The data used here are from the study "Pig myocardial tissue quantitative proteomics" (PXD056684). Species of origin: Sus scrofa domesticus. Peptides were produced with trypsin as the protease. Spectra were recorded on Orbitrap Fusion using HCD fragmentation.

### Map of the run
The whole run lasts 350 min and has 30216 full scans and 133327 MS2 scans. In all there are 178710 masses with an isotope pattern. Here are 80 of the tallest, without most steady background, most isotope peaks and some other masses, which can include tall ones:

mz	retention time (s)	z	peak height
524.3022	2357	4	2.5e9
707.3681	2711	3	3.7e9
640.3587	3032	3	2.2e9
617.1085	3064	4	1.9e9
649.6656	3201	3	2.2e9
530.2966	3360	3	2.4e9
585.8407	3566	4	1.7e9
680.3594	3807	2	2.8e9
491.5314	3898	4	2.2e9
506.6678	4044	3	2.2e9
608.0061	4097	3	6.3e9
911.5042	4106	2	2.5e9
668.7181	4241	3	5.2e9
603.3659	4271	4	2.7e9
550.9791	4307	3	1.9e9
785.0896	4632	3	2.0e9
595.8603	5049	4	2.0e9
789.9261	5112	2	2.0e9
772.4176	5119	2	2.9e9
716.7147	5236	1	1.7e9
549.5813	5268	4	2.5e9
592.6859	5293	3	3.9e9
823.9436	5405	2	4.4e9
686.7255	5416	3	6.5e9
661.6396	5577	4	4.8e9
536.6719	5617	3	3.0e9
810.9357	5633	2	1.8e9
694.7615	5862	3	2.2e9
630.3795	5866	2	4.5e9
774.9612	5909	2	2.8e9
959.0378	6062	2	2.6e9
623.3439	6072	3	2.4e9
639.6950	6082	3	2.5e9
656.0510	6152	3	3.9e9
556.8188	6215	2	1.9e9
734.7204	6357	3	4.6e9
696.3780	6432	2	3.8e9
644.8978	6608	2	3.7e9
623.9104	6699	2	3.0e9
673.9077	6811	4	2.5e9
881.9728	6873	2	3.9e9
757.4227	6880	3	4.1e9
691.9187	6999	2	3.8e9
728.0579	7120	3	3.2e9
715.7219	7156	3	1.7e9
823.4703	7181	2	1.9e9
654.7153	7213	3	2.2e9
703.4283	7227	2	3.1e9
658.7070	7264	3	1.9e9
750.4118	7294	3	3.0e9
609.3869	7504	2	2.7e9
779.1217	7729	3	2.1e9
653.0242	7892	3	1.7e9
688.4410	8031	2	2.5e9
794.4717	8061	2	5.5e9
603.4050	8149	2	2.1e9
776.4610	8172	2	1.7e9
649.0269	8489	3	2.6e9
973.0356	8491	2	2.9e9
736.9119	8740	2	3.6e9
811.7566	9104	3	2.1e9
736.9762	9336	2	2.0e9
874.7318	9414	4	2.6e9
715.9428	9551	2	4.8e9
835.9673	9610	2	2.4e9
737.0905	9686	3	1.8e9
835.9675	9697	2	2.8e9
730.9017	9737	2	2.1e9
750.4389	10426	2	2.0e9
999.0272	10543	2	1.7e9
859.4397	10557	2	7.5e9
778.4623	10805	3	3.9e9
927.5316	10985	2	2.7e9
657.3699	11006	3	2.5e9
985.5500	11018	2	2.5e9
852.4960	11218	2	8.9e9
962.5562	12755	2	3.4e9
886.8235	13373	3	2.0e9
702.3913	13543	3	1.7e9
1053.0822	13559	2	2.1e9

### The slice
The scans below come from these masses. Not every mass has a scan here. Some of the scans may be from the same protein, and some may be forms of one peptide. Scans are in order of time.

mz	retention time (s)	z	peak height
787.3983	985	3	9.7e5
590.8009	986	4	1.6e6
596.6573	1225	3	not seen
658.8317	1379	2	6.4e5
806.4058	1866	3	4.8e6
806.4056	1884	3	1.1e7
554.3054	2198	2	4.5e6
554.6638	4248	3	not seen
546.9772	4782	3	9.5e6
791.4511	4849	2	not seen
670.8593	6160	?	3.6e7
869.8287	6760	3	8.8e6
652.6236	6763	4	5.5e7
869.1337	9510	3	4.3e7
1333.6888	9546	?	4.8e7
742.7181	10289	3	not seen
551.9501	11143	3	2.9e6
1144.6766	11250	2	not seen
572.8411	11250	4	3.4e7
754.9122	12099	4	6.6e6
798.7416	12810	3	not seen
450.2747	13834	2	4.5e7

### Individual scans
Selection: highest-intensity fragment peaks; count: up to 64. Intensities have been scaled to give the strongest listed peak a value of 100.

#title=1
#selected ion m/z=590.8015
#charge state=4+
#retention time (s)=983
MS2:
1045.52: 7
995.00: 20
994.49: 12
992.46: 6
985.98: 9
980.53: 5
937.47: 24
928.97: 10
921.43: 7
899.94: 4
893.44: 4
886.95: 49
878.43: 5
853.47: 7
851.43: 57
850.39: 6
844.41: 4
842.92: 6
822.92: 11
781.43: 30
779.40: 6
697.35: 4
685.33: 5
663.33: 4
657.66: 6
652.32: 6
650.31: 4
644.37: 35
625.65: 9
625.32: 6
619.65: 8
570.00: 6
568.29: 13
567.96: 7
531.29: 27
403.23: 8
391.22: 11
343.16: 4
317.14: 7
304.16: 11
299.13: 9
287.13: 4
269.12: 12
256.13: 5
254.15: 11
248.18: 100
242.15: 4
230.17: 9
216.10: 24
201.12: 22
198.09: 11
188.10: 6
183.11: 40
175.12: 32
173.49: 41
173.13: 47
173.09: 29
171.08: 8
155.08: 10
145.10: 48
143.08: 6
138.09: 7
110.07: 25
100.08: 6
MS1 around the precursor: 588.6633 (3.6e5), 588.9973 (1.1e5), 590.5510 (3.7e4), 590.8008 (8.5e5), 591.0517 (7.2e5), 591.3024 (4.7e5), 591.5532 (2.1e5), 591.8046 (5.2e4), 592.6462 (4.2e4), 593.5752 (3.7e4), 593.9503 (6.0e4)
Best match: (+229.16)-VTATNTAGSTSC(+57.02)QAHLQVER
Estimated confidence: 0.90
Identified fragments: 110.07 -> immonium H, 175.12 -> y1, 198.09 -> internal AGS-H2O, 216.10 -> internal AGS, 230.17 -> tag ion, 287.13 -> y2-NH3, 299.13 -> internal TNT-H2O, 304.16 -> y2, 317.14 -> internal TNT, 391.22 -> y6²⁺, 403.23 -> y3, 531.29 -> y4, 644.37 -> y5, 781.43 -> y6, 850.39 -> b15-NH3²⁺, 921.43 -> y17-H2O²⁺, 980.53 -> y8

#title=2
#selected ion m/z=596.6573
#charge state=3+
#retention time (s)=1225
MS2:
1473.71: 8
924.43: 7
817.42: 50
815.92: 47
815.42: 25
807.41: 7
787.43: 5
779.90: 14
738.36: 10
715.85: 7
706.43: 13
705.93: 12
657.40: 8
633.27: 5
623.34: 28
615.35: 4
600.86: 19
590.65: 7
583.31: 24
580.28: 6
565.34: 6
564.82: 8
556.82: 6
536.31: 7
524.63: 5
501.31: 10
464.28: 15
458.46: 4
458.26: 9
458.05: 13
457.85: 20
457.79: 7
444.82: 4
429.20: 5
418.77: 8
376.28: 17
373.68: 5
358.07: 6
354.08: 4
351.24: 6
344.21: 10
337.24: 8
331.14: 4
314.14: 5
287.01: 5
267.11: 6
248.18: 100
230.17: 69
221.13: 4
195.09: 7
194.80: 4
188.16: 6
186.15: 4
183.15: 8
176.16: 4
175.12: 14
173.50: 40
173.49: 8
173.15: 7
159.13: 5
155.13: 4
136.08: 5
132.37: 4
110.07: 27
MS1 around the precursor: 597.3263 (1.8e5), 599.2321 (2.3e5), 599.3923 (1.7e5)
Best match: (+229.16)-NK(+229.16)YGEDSC(+57.02)K(+229.16)
Estimated confidence: 0.90
Identified fragments: 136.08 -> immonium Y, 230.17 -> tag ion, 344.21 -> b1, 351.24 -> b2²⁺, 376.28 -> y1, 536.31 -> y2, 583.31 -> b6²⁺, 590.65 -> precursor-H2O³⁺, 623.34 -> y3, 738.36 -> y4, 924.43 -> y6

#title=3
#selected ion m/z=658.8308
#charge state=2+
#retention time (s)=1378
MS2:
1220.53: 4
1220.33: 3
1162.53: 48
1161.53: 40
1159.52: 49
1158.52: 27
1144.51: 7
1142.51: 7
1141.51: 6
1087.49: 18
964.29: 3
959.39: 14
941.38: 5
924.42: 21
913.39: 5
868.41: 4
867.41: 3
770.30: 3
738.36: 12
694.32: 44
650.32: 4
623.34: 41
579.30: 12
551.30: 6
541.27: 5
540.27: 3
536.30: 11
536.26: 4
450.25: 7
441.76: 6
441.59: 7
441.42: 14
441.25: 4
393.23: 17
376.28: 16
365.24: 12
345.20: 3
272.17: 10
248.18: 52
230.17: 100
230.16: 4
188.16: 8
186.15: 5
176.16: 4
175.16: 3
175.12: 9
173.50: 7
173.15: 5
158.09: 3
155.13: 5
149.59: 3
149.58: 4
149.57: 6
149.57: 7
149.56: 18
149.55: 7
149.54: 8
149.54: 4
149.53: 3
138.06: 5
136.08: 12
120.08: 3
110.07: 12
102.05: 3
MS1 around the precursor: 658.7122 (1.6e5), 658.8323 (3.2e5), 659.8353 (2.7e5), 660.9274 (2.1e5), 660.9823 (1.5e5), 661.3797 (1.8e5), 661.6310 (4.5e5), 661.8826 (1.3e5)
Against scan 2, the neutral mass is about 471.30 Da lighter. Recurring here: scan 2's y1, y2, y3, y4 and y6.
Best match: (+229.16)-YGEDSC(+57.02)K(+229.16)
Estimated confidence: 0.99
Identified fragments: 102.05 -> immonium E, 136.08 -> immonium Y, 230.17 -> tag ion, 365.24 -> a1, 376.28 -> y1, 393.23 -> b1, 450.25 -> b2, 536.30 -> y2, 551.30 -> a3, 579.30 -> b3, 623.34 -> y3, 694.32 -> b4, 738.36 -> y4, 867.41 -> y5, 913.39 -> a6, 924.42 -> y6, 941.38 -> b6

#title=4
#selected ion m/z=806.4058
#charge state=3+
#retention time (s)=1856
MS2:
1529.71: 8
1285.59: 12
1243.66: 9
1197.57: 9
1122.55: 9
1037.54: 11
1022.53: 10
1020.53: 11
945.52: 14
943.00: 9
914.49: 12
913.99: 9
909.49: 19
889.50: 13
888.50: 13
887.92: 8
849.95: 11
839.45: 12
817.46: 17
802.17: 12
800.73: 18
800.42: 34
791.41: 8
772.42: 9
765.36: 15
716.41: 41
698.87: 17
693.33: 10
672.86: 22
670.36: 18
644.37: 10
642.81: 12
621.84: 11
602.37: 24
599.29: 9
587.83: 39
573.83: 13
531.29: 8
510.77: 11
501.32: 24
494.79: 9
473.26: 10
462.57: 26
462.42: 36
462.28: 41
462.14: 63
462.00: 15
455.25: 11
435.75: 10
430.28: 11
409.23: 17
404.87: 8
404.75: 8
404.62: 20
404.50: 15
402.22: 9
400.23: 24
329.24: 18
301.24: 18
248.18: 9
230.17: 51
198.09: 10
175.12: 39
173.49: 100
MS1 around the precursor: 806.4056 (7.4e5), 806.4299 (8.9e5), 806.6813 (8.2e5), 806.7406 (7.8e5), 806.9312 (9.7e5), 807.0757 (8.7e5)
Against scan 1, this peptide measures about 57.02 Da heavier. Shared peaks include scan 1's y1, y4 and y5. Moved by the same mass: scan 1's y8 to 1037.54.
Best match: (+229.16)-VTATNTAGSTSC(+57.02)QAH(+57.02)LQVER
Estimated confidence: 0.75
Identified fragments: 175.12 -> y1, 230.17 -> tag ion, 301.24 -> a1, 329.24 -> b1, 430.28 -> b2, 455.25 -> y7²⁺, 501.32 -> b3, 510.77 -> y8-NH3²⁺, 531.29 -> y4, 599.29 -> y9²⁺, 602.37 -> b4, 642.81 -> y10²⁺, 644.37 -> y5, 693.33 -> y11²⁺, 716.41 -> b5, 765.36 -> y13²⁺, 800.73 -> precursor-NH3³⁺, 817.46 -> b6, 888.50 -> b7, 889.50 -> b7 M+1, 909.49 -> y7, 945.52 -> b8, 1020.53 -> y8-NH3, 1037.54 -> y8, 1197.57 -> y9, 1529.71 -> y13

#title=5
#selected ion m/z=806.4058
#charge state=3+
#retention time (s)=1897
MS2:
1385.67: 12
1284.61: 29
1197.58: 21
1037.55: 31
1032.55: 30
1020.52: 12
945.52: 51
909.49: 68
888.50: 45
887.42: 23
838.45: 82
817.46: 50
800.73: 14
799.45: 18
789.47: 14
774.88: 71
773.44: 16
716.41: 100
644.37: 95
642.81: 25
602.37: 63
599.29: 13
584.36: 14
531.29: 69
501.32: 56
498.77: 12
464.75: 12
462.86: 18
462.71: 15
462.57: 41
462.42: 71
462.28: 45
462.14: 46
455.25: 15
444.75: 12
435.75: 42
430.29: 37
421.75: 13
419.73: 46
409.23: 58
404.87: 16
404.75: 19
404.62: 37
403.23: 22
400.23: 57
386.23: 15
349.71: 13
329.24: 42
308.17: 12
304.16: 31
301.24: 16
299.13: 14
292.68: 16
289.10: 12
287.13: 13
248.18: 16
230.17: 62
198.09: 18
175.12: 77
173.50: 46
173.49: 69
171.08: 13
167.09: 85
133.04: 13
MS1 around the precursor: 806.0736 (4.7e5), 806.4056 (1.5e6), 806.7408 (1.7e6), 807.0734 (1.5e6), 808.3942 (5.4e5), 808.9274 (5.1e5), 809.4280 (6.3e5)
Compared with scan 1, the neutral mass is about 57.02 Da heavier. Shared peaks include that scan's y1, y2, y3, y4 and y5. Shifted by that mass, divided by the ion's charge: scan 1's y6 to 838.45, y6²⁺ to 419.73, y8 to 1037.55.
Best match: (+229.16)-VTATNTAGSTSC(+57.02)QAH(+57.02)LQVER
Estimated confidence: 0.90
Identified fragments: 133.04 -> immonium C(cam), 175.12 -> y1, 230.17 -> tag ion, 287.13 -> y2-NH3, 289.10 -> internal C(+57.02)Q, 301.24 -> a1, 304.16 -> y2, 308.17 -> internal H(+57.02)L, 329.24 -> b1, 403.23 -> y3, 419.73 -> y6²⁺, 430.29 -> b2, 455.25 -> y7²⁺, 501.32 -> b3, 531.29 -> y4, 584.36 -> b4-H2O, 599.29 -> y9²⁺, 602.37 -> b4, 642.81 -> y10²⁺, 644.37 -> y5, 716.41 -> b5, 789.47 -> a6, 799.45 -> b6-H2O, 800.73 -> precursor-NH3³⁺, 817.46 -> b6, 838.45 -> y6, 887.42 -> b15²⁺, 888.50 -> b7, 909.49 -> y7, 945.52 -> b8, 1020.52 -> y8-NH3, 1032.55 -> b9, 1037.55 -> y8, 1197.58 -> y9, 1284.61 -> y10, 1385.67 -> y11

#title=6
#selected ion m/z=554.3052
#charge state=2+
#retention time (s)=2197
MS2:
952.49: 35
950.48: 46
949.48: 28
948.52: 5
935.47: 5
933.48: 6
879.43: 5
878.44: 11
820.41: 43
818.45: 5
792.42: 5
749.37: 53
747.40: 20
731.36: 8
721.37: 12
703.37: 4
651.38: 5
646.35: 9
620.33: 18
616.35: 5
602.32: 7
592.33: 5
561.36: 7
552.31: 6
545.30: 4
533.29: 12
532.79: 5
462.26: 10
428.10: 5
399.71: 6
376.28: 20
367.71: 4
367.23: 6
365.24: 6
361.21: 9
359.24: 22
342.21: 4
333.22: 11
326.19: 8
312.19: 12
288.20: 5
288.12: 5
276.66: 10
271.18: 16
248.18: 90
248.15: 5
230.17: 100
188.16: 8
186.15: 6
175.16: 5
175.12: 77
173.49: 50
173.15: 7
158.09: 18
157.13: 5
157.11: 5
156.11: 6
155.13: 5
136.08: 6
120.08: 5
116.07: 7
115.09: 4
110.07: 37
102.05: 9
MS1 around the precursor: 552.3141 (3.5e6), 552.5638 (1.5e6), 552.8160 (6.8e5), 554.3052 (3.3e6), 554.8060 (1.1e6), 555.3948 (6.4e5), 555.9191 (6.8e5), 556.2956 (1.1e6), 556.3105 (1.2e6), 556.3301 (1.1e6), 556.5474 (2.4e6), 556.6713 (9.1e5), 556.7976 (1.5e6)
Best match: (+229.16)-MTASEALR
Estimated confidence: 0.99
Identified fragments: 102.05 -> immonium E, 157.11 -> y1-H2O, 158.09 -> y1-NH3, 175.12 -> y1, 230.17 -> tag ion, 271.18 -> y2-NH3, 288.12 -> internal ASE, 288.20 -> y2, 333.22 -> a1, 342.21 -> y3-NH3, 359.24 -> y3, 361.21 -> b1, 462.26 -> b2, 533.29 -> b3, 545.30 -> precursor-H2O²⁺, 592.33 -> a4, 602.32 -> b4-H2O, 620.33 -> b4, 646.35 -> y6, 721.37 -> a5, 731.36 -> b5-H2O, 747.40 -> y7, 749.37 -> b5, 792.42 -> a6, 820.41 -> b6, 933.48 -> b7

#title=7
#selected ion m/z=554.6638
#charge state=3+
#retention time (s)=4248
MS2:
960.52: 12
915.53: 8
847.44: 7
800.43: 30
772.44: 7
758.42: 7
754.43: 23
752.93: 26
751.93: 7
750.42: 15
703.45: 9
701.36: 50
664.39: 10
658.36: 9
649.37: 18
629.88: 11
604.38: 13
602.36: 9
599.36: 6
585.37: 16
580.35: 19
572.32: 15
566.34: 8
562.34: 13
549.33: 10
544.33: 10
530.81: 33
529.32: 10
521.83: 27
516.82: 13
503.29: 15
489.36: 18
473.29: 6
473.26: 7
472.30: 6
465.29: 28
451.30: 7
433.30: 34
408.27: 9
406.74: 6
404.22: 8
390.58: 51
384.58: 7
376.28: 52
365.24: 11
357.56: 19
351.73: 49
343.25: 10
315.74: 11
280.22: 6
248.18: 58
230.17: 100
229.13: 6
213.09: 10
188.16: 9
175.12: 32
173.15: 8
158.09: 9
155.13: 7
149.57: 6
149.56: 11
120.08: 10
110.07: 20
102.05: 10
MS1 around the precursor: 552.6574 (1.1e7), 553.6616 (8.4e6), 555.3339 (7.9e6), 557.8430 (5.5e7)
Best match: (+229.16)-K(+229.16)DLNMVVSAAR
Estimated confidence: 0.99
Identified fragments: 158.09 -> y1-NH3, 175.12 -> y1, 229.13 -> y2-NH3, 230.17 -> tag ion, 351.73 -> b2²⁺, 404.22 -> y4, 408.27 -> b3²⁺, 465.29 -> b4²⁺, 503.29 -> y5, 530.81 -> b5²⁺, 580.35 -> b6²⁺, 602.36 -> y6, 629.88 -> b7²⁺, 664.39 -> b8-H2O²⁺, 847.44 -> y8, 960.52 -> y9

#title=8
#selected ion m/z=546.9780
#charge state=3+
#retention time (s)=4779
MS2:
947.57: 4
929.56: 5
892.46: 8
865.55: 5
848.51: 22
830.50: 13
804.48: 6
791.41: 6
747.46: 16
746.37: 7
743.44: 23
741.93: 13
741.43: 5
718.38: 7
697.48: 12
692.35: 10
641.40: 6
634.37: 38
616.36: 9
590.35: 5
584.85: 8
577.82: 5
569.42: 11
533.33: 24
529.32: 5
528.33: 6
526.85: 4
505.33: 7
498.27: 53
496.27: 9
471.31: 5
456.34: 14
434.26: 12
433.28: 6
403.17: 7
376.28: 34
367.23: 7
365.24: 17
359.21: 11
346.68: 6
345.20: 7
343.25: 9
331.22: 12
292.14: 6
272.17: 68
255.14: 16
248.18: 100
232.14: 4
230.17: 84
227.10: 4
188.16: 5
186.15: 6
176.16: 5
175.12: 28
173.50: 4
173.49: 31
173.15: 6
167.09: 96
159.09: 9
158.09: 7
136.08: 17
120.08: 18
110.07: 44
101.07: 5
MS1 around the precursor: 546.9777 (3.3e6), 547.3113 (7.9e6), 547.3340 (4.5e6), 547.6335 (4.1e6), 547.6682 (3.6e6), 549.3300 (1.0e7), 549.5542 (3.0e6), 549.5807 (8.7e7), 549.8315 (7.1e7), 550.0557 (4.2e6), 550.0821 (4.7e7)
Best match: (+229.16)-FGVTITVH(+57.02)PEPR
Estimated confidence: 0.75
Identified fragments: 110.07 -> immonium H, 120.08 -> immonium F, 158.09 -> y1-NH3, 175.12 -> y1, 230.17 -> tag ion, 255.14 -> y2-NH3, 272.17 -> y2, 346.68 -> y5²⁺, 434.26 -> b2, 498.27 -> y4, 505.33 -> a3, 533.33 -> b3, 616.36 -> b4-H2O, 634.37 -> b4, 692.35 -> y5, 747.46 -> b5, 791.41 -> y6, 830.50 -> b6-H2O, 848.51 -> b6, 892.46 -> y7, 929.56 -> b7-H2O, 947.57 -> b7

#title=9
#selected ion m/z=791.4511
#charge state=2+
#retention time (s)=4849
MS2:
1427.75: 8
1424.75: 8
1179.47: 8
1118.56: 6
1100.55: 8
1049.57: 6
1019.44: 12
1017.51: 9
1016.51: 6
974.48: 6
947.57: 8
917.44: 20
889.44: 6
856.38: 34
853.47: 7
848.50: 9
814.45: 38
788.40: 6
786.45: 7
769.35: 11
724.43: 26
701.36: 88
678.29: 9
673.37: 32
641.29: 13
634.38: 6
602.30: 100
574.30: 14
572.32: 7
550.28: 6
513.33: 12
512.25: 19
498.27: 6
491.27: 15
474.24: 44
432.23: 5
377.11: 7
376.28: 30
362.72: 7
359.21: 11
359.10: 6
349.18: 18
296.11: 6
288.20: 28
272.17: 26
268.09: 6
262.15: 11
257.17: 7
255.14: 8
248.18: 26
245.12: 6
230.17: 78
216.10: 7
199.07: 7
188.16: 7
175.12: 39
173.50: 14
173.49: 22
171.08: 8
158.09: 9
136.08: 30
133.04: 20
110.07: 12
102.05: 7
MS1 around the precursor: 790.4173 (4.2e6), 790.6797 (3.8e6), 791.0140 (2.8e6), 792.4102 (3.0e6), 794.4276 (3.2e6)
Best match: (+229.16)-FGVTITVHPEPR
Estimated confidence: 0.90
Identified fragments: 102.05 -> immonium E, 110.07 -> immonium H, 158.09 -> y1-NH3, 175.12 -> y1, 230.17 -> tag ion, 255.14 -> y2-NH3, 272.17 -> y2, 498.27 -> y4, 634.38 -> b4, 848.50 -> b6, 947.57 -> b7, 1049.57 -> y9
Likely co-fragmented peptide: (+229.16)-EDQVLC(+57.02)TDC(+57.02)YSQEYSSR (3+, m/z 790.35): 262.15 -> y2, 349.18 -> y3, 474.24 -> b2, 512.25 -> y4, 602.30 -> b3, 641.29 -> y5, 701.36 -> b4, 769.35 -> y6, 814.45 -> b5, 856.38 -> y7, 974.48 -> b6, 1019.44 -> y8, 1179.47 -> y9

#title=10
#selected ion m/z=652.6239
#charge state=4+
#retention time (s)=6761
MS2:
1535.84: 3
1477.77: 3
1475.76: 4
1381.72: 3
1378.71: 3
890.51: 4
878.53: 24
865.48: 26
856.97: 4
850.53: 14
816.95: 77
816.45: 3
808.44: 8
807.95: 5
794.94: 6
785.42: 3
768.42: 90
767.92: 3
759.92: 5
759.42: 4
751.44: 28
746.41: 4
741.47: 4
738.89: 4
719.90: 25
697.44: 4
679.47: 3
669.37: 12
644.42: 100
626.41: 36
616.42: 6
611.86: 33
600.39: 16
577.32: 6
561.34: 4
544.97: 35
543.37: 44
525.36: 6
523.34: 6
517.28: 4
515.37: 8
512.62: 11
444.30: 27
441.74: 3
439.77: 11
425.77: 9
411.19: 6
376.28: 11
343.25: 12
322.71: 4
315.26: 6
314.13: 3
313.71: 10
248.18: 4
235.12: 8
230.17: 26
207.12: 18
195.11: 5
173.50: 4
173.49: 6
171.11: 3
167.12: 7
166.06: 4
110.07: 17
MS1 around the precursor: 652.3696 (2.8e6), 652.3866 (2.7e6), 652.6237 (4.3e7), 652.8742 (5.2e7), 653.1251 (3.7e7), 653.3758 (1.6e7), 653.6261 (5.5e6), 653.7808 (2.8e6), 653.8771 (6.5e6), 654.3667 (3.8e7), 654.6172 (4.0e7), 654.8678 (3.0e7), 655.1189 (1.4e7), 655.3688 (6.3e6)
Best match: (+229.16)-LTVTPHPPPTDTTLRPMFK(+229.16)
Estimated confidence: 0.99
Identified fragments: 110.07 -> immonium H, 167.12 -> internal PP-CO, 195.11 -> internal PP, 207.12 -> internal PH-CO, 230.17 -> tag ion, 235.12 -> internal PH, 314.13 -> internal PTD, 315.26 -> a1, 343.25 -> b1, 376.28 -> y1, 411.19 -> internal PPTD, 439.77 -> b6²⁺, 444.30 -> b2, 512.62 -> y11³⁺, 515.37 -> a3, 523.34 -> y2, 525.36 -> b3-H2O, 543.37 -> b3, 544.97 -> y12³⁺, 561.34 -> y7²⁺, 577.32 -> y13³⁺, 611.86 -> y8²⁺, 616.42 -> a4, 626.41 -> b4-H2O, 644.42 -> b4, 669.37 -> y9²⁺, 719.90 -> y10²⁺, 741.47 -> b5, 751.44 -> y4, 759.42 -> y11-H2O²⁺, 759.92 -> y11-NH3²⁺, 768.42 -> y11²⁺, 807.95 -> y12-H2O²⁺, 808.44 -> y12-NH3²⁺, 816.95 -> y12²⁺, 850.53 -> a6, 856.97 -> y13-NH3²⁺, 865.48 -> y13²⁺, 878.53 -> b6, 890.51 -> y5-NH3, 1535.84 -> y11

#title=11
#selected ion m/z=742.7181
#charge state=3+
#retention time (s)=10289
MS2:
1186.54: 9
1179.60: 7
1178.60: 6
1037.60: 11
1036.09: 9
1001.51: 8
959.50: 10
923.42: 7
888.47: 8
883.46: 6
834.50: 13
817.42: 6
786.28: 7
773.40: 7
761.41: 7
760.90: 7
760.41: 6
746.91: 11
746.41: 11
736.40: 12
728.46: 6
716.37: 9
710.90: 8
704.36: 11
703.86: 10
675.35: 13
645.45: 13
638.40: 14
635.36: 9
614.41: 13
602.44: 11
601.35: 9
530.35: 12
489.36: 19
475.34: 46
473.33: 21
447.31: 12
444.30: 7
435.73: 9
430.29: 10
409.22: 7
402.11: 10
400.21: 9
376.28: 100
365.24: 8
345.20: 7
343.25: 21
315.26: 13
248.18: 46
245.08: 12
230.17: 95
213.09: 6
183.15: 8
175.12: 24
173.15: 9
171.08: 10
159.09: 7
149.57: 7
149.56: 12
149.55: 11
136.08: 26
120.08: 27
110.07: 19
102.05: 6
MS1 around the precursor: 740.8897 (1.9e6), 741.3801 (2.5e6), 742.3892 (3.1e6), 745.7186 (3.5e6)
Best match: (+229.16)-YEITYDDGVATMYVK(+229.16)
Estimated confidence: 0.90
Identified fragments: 102.05 -> immonium E, 136.08 -> immonium Y, 230.17 -> tag ion, 365.24 -> a1, 376.28 -> y1, 475.34 -> y2, 635.36 -> b3, 638.40 -> y3, 736.40 -> b4, 1186.54 -> b8

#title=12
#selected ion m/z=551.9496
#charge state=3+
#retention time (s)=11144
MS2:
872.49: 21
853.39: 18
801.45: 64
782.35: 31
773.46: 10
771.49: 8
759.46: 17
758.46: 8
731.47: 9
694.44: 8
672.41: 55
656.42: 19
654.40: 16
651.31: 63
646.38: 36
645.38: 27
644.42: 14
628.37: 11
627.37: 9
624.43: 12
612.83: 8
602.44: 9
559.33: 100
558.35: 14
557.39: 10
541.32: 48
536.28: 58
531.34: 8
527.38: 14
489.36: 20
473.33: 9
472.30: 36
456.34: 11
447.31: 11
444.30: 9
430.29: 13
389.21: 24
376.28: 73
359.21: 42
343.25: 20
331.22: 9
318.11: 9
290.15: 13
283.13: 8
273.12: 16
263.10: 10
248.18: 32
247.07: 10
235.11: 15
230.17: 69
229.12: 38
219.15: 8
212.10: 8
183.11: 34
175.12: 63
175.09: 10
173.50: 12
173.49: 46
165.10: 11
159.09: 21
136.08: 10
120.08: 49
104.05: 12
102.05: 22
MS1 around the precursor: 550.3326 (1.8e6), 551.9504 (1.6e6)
Best match: (+229.16)-EISLEAMDFVDR
Estimated confidence: 0.99
Identified fragments: 102.05 -> immonium E, 104.05 -> immonium M, 120.08 -> immonium F, 175.12 -> y1, 230.17 -> tag ion, 235.11 -> internal DF-CO, 247.07 -> internal MD, 263.10 -> internal DF, 273.12 -> y2-NH3, 290.15 -> y2, 318.11 -> internal AMD, 331.22 -> a1, 359.21 -> b1, 389.21 -> y3, 444.30 -> a2, 472.30 -> b2, 531.34 -> a3, 536.28 -> y4, 541.32 -> b3-H2O, 559.33 -> b3, 644.42 -> a4, 651.31 -> y5, 654.40 -> b4-H2O, 672.41 -> b4, 773.46 -> a5, 782.35 -> y6, 801.45 -> b5, 853.39 -> y7, 872.49 -> b6

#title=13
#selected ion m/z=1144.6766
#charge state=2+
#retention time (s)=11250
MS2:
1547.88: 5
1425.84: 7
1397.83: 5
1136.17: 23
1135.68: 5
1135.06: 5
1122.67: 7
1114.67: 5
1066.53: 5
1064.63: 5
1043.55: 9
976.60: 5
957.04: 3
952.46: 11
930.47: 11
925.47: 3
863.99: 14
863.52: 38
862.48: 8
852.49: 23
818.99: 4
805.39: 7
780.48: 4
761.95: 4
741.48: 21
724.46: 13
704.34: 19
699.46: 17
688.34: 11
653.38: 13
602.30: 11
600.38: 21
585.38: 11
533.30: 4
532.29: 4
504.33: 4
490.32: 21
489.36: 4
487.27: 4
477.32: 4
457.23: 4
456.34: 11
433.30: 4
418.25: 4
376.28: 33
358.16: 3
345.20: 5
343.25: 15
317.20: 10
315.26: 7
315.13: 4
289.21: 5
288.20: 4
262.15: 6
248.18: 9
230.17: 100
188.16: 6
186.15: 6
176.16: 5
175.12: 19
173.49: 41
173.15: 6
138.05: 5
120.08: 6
Best match: (+229.16)-LLERPPEFTLPLYNK(+229.16)
Estimated confidence: 0.99
Identified fragments: 120.08 -> immonium F, 230.17 -> tag ion, 315.26 -> a1, 343.25 -> b1, 376.28 -> y1, 456.34 -> b2, 490.32 -> y2, 585.38 -> b3, 653.38 -> y3, 724.46 -> b4-NH3, 741.48 -> b4, 761.95 -> b11²⁺, 852.49 -> y12²⁺, 863.52 -> y5, 957.04 -> b14²⁺, 976.60 -> y6, 1064.63 -> b7, 1135.68 -> precursor-H2O²⁺, 1136.17 -> precursor-NH3²⁺, 1397.83 -> a10, 1425.84 -> b10, 1547.88 -> y11

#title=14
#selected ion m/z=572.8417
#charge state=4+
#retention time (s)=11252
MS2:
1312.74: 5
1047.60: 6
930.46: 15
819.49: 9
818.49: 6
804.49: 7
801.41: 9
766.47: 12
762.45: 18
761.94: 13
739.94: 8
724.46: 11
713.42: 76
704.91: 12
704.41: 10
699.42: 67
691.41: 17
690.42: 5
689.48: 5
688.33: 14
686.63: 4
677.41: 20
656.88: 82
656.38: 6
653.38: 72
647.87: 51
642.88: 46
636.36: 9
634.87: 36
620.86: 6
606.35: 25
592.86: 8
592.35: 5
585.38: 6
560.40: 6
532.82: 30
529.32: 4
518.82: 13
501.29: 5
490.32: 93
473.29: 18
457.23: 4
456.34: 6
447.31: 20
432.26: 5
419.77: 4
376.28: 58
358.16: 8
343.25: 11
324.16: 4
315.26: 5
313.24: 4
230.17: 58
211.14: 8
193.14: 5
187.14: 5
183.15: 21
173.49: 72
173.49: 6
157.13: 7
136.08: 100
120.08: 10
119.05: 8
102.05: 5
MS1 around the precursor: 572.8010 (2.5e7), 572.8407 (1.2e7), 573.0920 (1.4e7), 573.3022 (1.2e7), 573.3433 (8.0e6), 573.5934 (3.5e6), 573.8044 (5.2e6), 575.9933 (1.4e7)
Same neutral mass as scan 13, in a different charge state and at about the same time. Shared peaks include scan 13's b1, b2, b3, b11²⁺, y1, y2 and y3.
Best match: (+229.16)-LLERPPEFTLPLYNK(+229.16)
Estimated confidence: 0.99
Identified fragments: 102.05 -> immonium E, 120.08 -> immonium F, 136.08 -> immonium Y, 183.15 -> internal LP-CO, 211.14 -> internal LP, 230.17 -> tag ion, 315.26 -> a1, 324.16 -> internal PPE, 343.25 -> b1, 376.28 -> y1, 419.77 -> b5²⁺, 432.26 -> y5²⁺, 456.34 -> b2, 473.29 -> y2-NH3, 490.32 -> y2, 532.82 -> b7²⁺, 585.38 -> b3, 606.35 -> b8²⁺, 636.36 -> y3-NH3, 647.87 -> b9-H2O²⁺, 653.38 -> y3, 656.88 -> b9²⁺, 704.41 -> b10-H2O²⁺, 704.91 -> b10-H2O²⁺ M+1, 713.42 -> b10²⁺, 724.46 -> b4-NH3, 761.94 -> b11²⁺, 762.45 -> b11²⁺ M+1, 766.47 -> y4, 818.49 -> b12²⁺, 1047.60 -> b7-NH3, 1312.74 -> b9

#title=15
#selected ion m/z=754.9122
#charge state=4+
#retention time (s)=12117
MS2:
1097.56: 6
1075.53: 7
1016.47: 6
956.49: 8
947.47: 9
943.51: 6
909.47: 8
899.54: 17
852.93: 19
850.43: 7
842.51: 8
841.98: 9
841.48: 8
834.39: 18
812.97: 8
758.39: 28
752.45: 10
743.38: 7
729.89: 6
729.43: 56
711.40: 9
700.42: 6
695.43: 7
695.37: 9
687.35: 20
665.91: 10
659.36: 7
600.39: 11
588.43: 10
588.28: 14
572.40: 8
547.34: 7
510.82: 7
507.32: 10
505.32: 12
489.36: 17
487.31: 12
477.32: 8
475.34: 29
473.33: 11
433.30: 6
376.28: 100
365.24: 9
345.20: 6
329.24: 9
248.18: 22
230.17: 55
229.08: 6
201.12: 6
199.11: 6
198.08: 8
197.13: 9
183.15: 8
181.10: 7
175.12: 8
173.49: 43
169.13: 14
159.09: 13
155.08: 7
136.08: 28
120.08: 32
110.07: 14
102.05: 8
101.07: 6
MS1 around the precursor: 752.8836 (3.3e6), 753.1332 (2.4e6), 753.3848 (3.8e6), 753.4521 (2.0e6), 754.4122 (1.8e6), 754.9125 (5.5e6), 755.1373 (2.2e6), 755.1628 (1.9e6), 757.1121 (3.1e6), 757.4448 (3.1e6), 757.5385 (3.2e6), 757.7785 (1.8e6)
Best match: (+229.16)-VASIEIGPVSGQIMHAVSEEGGYVK(+229.16) via the M+1 peak
Estimated confidence: 0.90
Identified fragments: 101.07 -> immonium Q, 102.05 -> immonium E, 110.07 -> immonium H, 136.08 -> immonium Y, 230.17 -> tag ion, 329.24 -> b1, 376.28 -> y1, 475.34 -> y2, 487.31 -> b3, 572.40 -> a4, 600.39 -> b4, 695.43 -> y4, 729.43 -> b5, 752.45 -> y5, 842.51 -> b6, 899.54 -> b7, 1097.56 -> y8

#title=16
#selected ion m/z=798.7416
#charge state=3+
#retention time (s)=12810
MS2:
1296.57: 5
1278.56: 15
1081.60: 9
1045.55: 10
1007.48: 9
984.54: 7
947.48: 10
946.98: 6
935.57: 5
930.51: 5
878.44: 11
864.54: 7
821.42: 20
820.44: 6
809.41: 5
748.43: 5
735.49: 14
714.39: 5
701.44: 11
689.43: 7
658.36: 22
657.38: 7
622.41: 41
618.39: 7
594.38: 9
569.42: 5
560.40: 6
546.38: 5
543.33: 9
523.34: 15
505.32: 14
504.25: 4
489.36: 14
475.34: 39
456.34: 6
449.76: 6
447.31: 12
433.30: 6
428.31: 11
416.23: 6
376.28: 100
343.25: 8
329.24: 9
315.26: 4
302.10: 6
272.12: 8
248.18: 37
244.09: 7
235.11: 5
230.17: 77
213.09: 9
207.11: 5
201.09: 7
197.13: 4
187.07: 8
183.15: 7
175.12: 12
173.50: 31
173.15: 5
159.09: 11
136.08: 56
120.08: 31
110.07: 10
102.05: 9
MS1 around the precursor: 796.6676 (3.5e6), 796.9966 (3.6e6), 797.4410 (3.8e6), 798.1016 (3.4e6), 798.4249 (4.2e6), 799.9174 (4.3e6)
Best match: (+229.16)-VVN(+0.98)DYGEDSSYAELFVK(+229.16)
Estimated confidence: 0.99
Identified fragments: 102.05 -> immonium E, 120.08 -> immonium F, 136.08 -> immonium Y, 187.07 -> internal GE, 201.09 -> internal AE, 207.11 -> internal YA-CO, 230.17 -> tag ion, 235.11 -> internal YA, 302.10 -> internal GED, 329.24 -> b1, 376.28 -> y1, 428.31 -> b2, 475.34 -> y2, 543.33 -> b3, 622.41 -> y3, 658.36 -> b4, 735.49 -> y4, 821.42 -> b5, 864.54 -> y5, 878.44 -> b6, 935.57 -> y6, 1007.48 -> b7, 1278.56 -> b10-H2O, 1296.57 -> b10

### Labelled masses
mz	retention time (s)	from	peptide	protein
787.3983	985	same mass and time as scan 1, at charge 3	(+229.16)-VTATNTAGSTSC(+57.02)QAHLQVER	Titin (A0A8D1CN76)
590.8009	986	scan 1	(+229.16)-VTATNTAGSTSC(+57.02)QAHLQVER	Titin (A0A8D1CN76)
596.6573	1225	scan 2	(+229.16)-NK(+229.16)YGEDSC(+57.02)K(+229.16)	Titin (A0A8D1CN76)
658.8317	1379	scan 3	(+229.16)-YGEDSC(+57.02)K(+229.16)	Titin (A0A8D1CN76)
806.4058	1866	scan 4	(+229.16)-VTATNTAGSTSC(+57.02)QAH(+57.02)LQVER (uncertain)	Titin (A0A8D1CN76), if the peptide is right
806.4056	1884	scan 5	(+229.16)-VTATNTAGSTSC(+57.02)QAH(+57.02)LQVER	Titin (A0A8D1CN76)
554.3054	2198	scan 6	(+229.16)-MTASEALR	Titin (A0A8D1CN76)
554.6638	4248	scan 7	(+229.16)-K(+229.16)DLNMVVSAAR	Titin (A0A8D1CN76)
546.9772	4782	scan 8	(+229.16)-FGVTITVH(+57.02)PEPR (uncertain)	Titin (A0A8D1CN76), if the peptide is right
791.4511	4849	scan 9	(+229.16)-FGVTITVHPEPR	Titin (A0A8D1CN76)
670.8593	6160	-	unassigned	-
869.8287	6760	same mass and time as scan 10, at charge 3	(+229.16)-LTVTPHPPPTDTTLRPMFK(+229.16)	Titin (A0A8D1CN76)
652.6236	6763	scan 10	(+229.16)-LTVTPHPPPTDTTLRPMFK(+229.16)	Titin (A0A8D1CN76)
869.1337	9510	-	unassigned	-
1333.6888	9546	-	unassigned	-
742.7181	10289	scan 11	(+229.16)-YEITYDDGVATMYVK(+229.16)	Titin (A0A8D1CN76)
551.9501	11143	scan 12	(+229.16)-EISLEAMDFVDR	Titin (A0A8D1CN76)
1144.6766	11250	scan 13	(+229.16)-LLERPPEFTLPLYNK(+229.16)	Titin (A0A8D1CN76)
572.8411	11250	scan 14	(+229.16)-LLERPPEFTLPLYNK(+229.16)	Titin (A0A8D1CN76)
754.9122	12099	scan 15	(+229.16)-VASIEIGPVSGQIMHAVSEEGGYVK(+229.16) via the M+1 peak	Titin (A0A8D1CN76)
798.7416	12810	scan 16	(+229.16)-VVN(+0.98)DYGEDSSYAELFVK(+229.16)	Titin (A0A8D1CN76)
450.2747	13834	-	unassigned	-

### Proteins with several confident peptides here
- Scans 1, 2, 3, 5, 6, 7, 9, 10, 11, 12, 13, 14, 15 and 16: 12 peptides of Titin (A0A8D1CN76). These scans cover residues 25070-25081, 25091-25098, 25129-25139, 25159-25183, 25212-25226, 25240-25256, 25282-25296, 25306-25317, 25366-25374, 25377-25395 and 25465-25484 of its 27023 residues. Scans 4 and 8 may belong here too.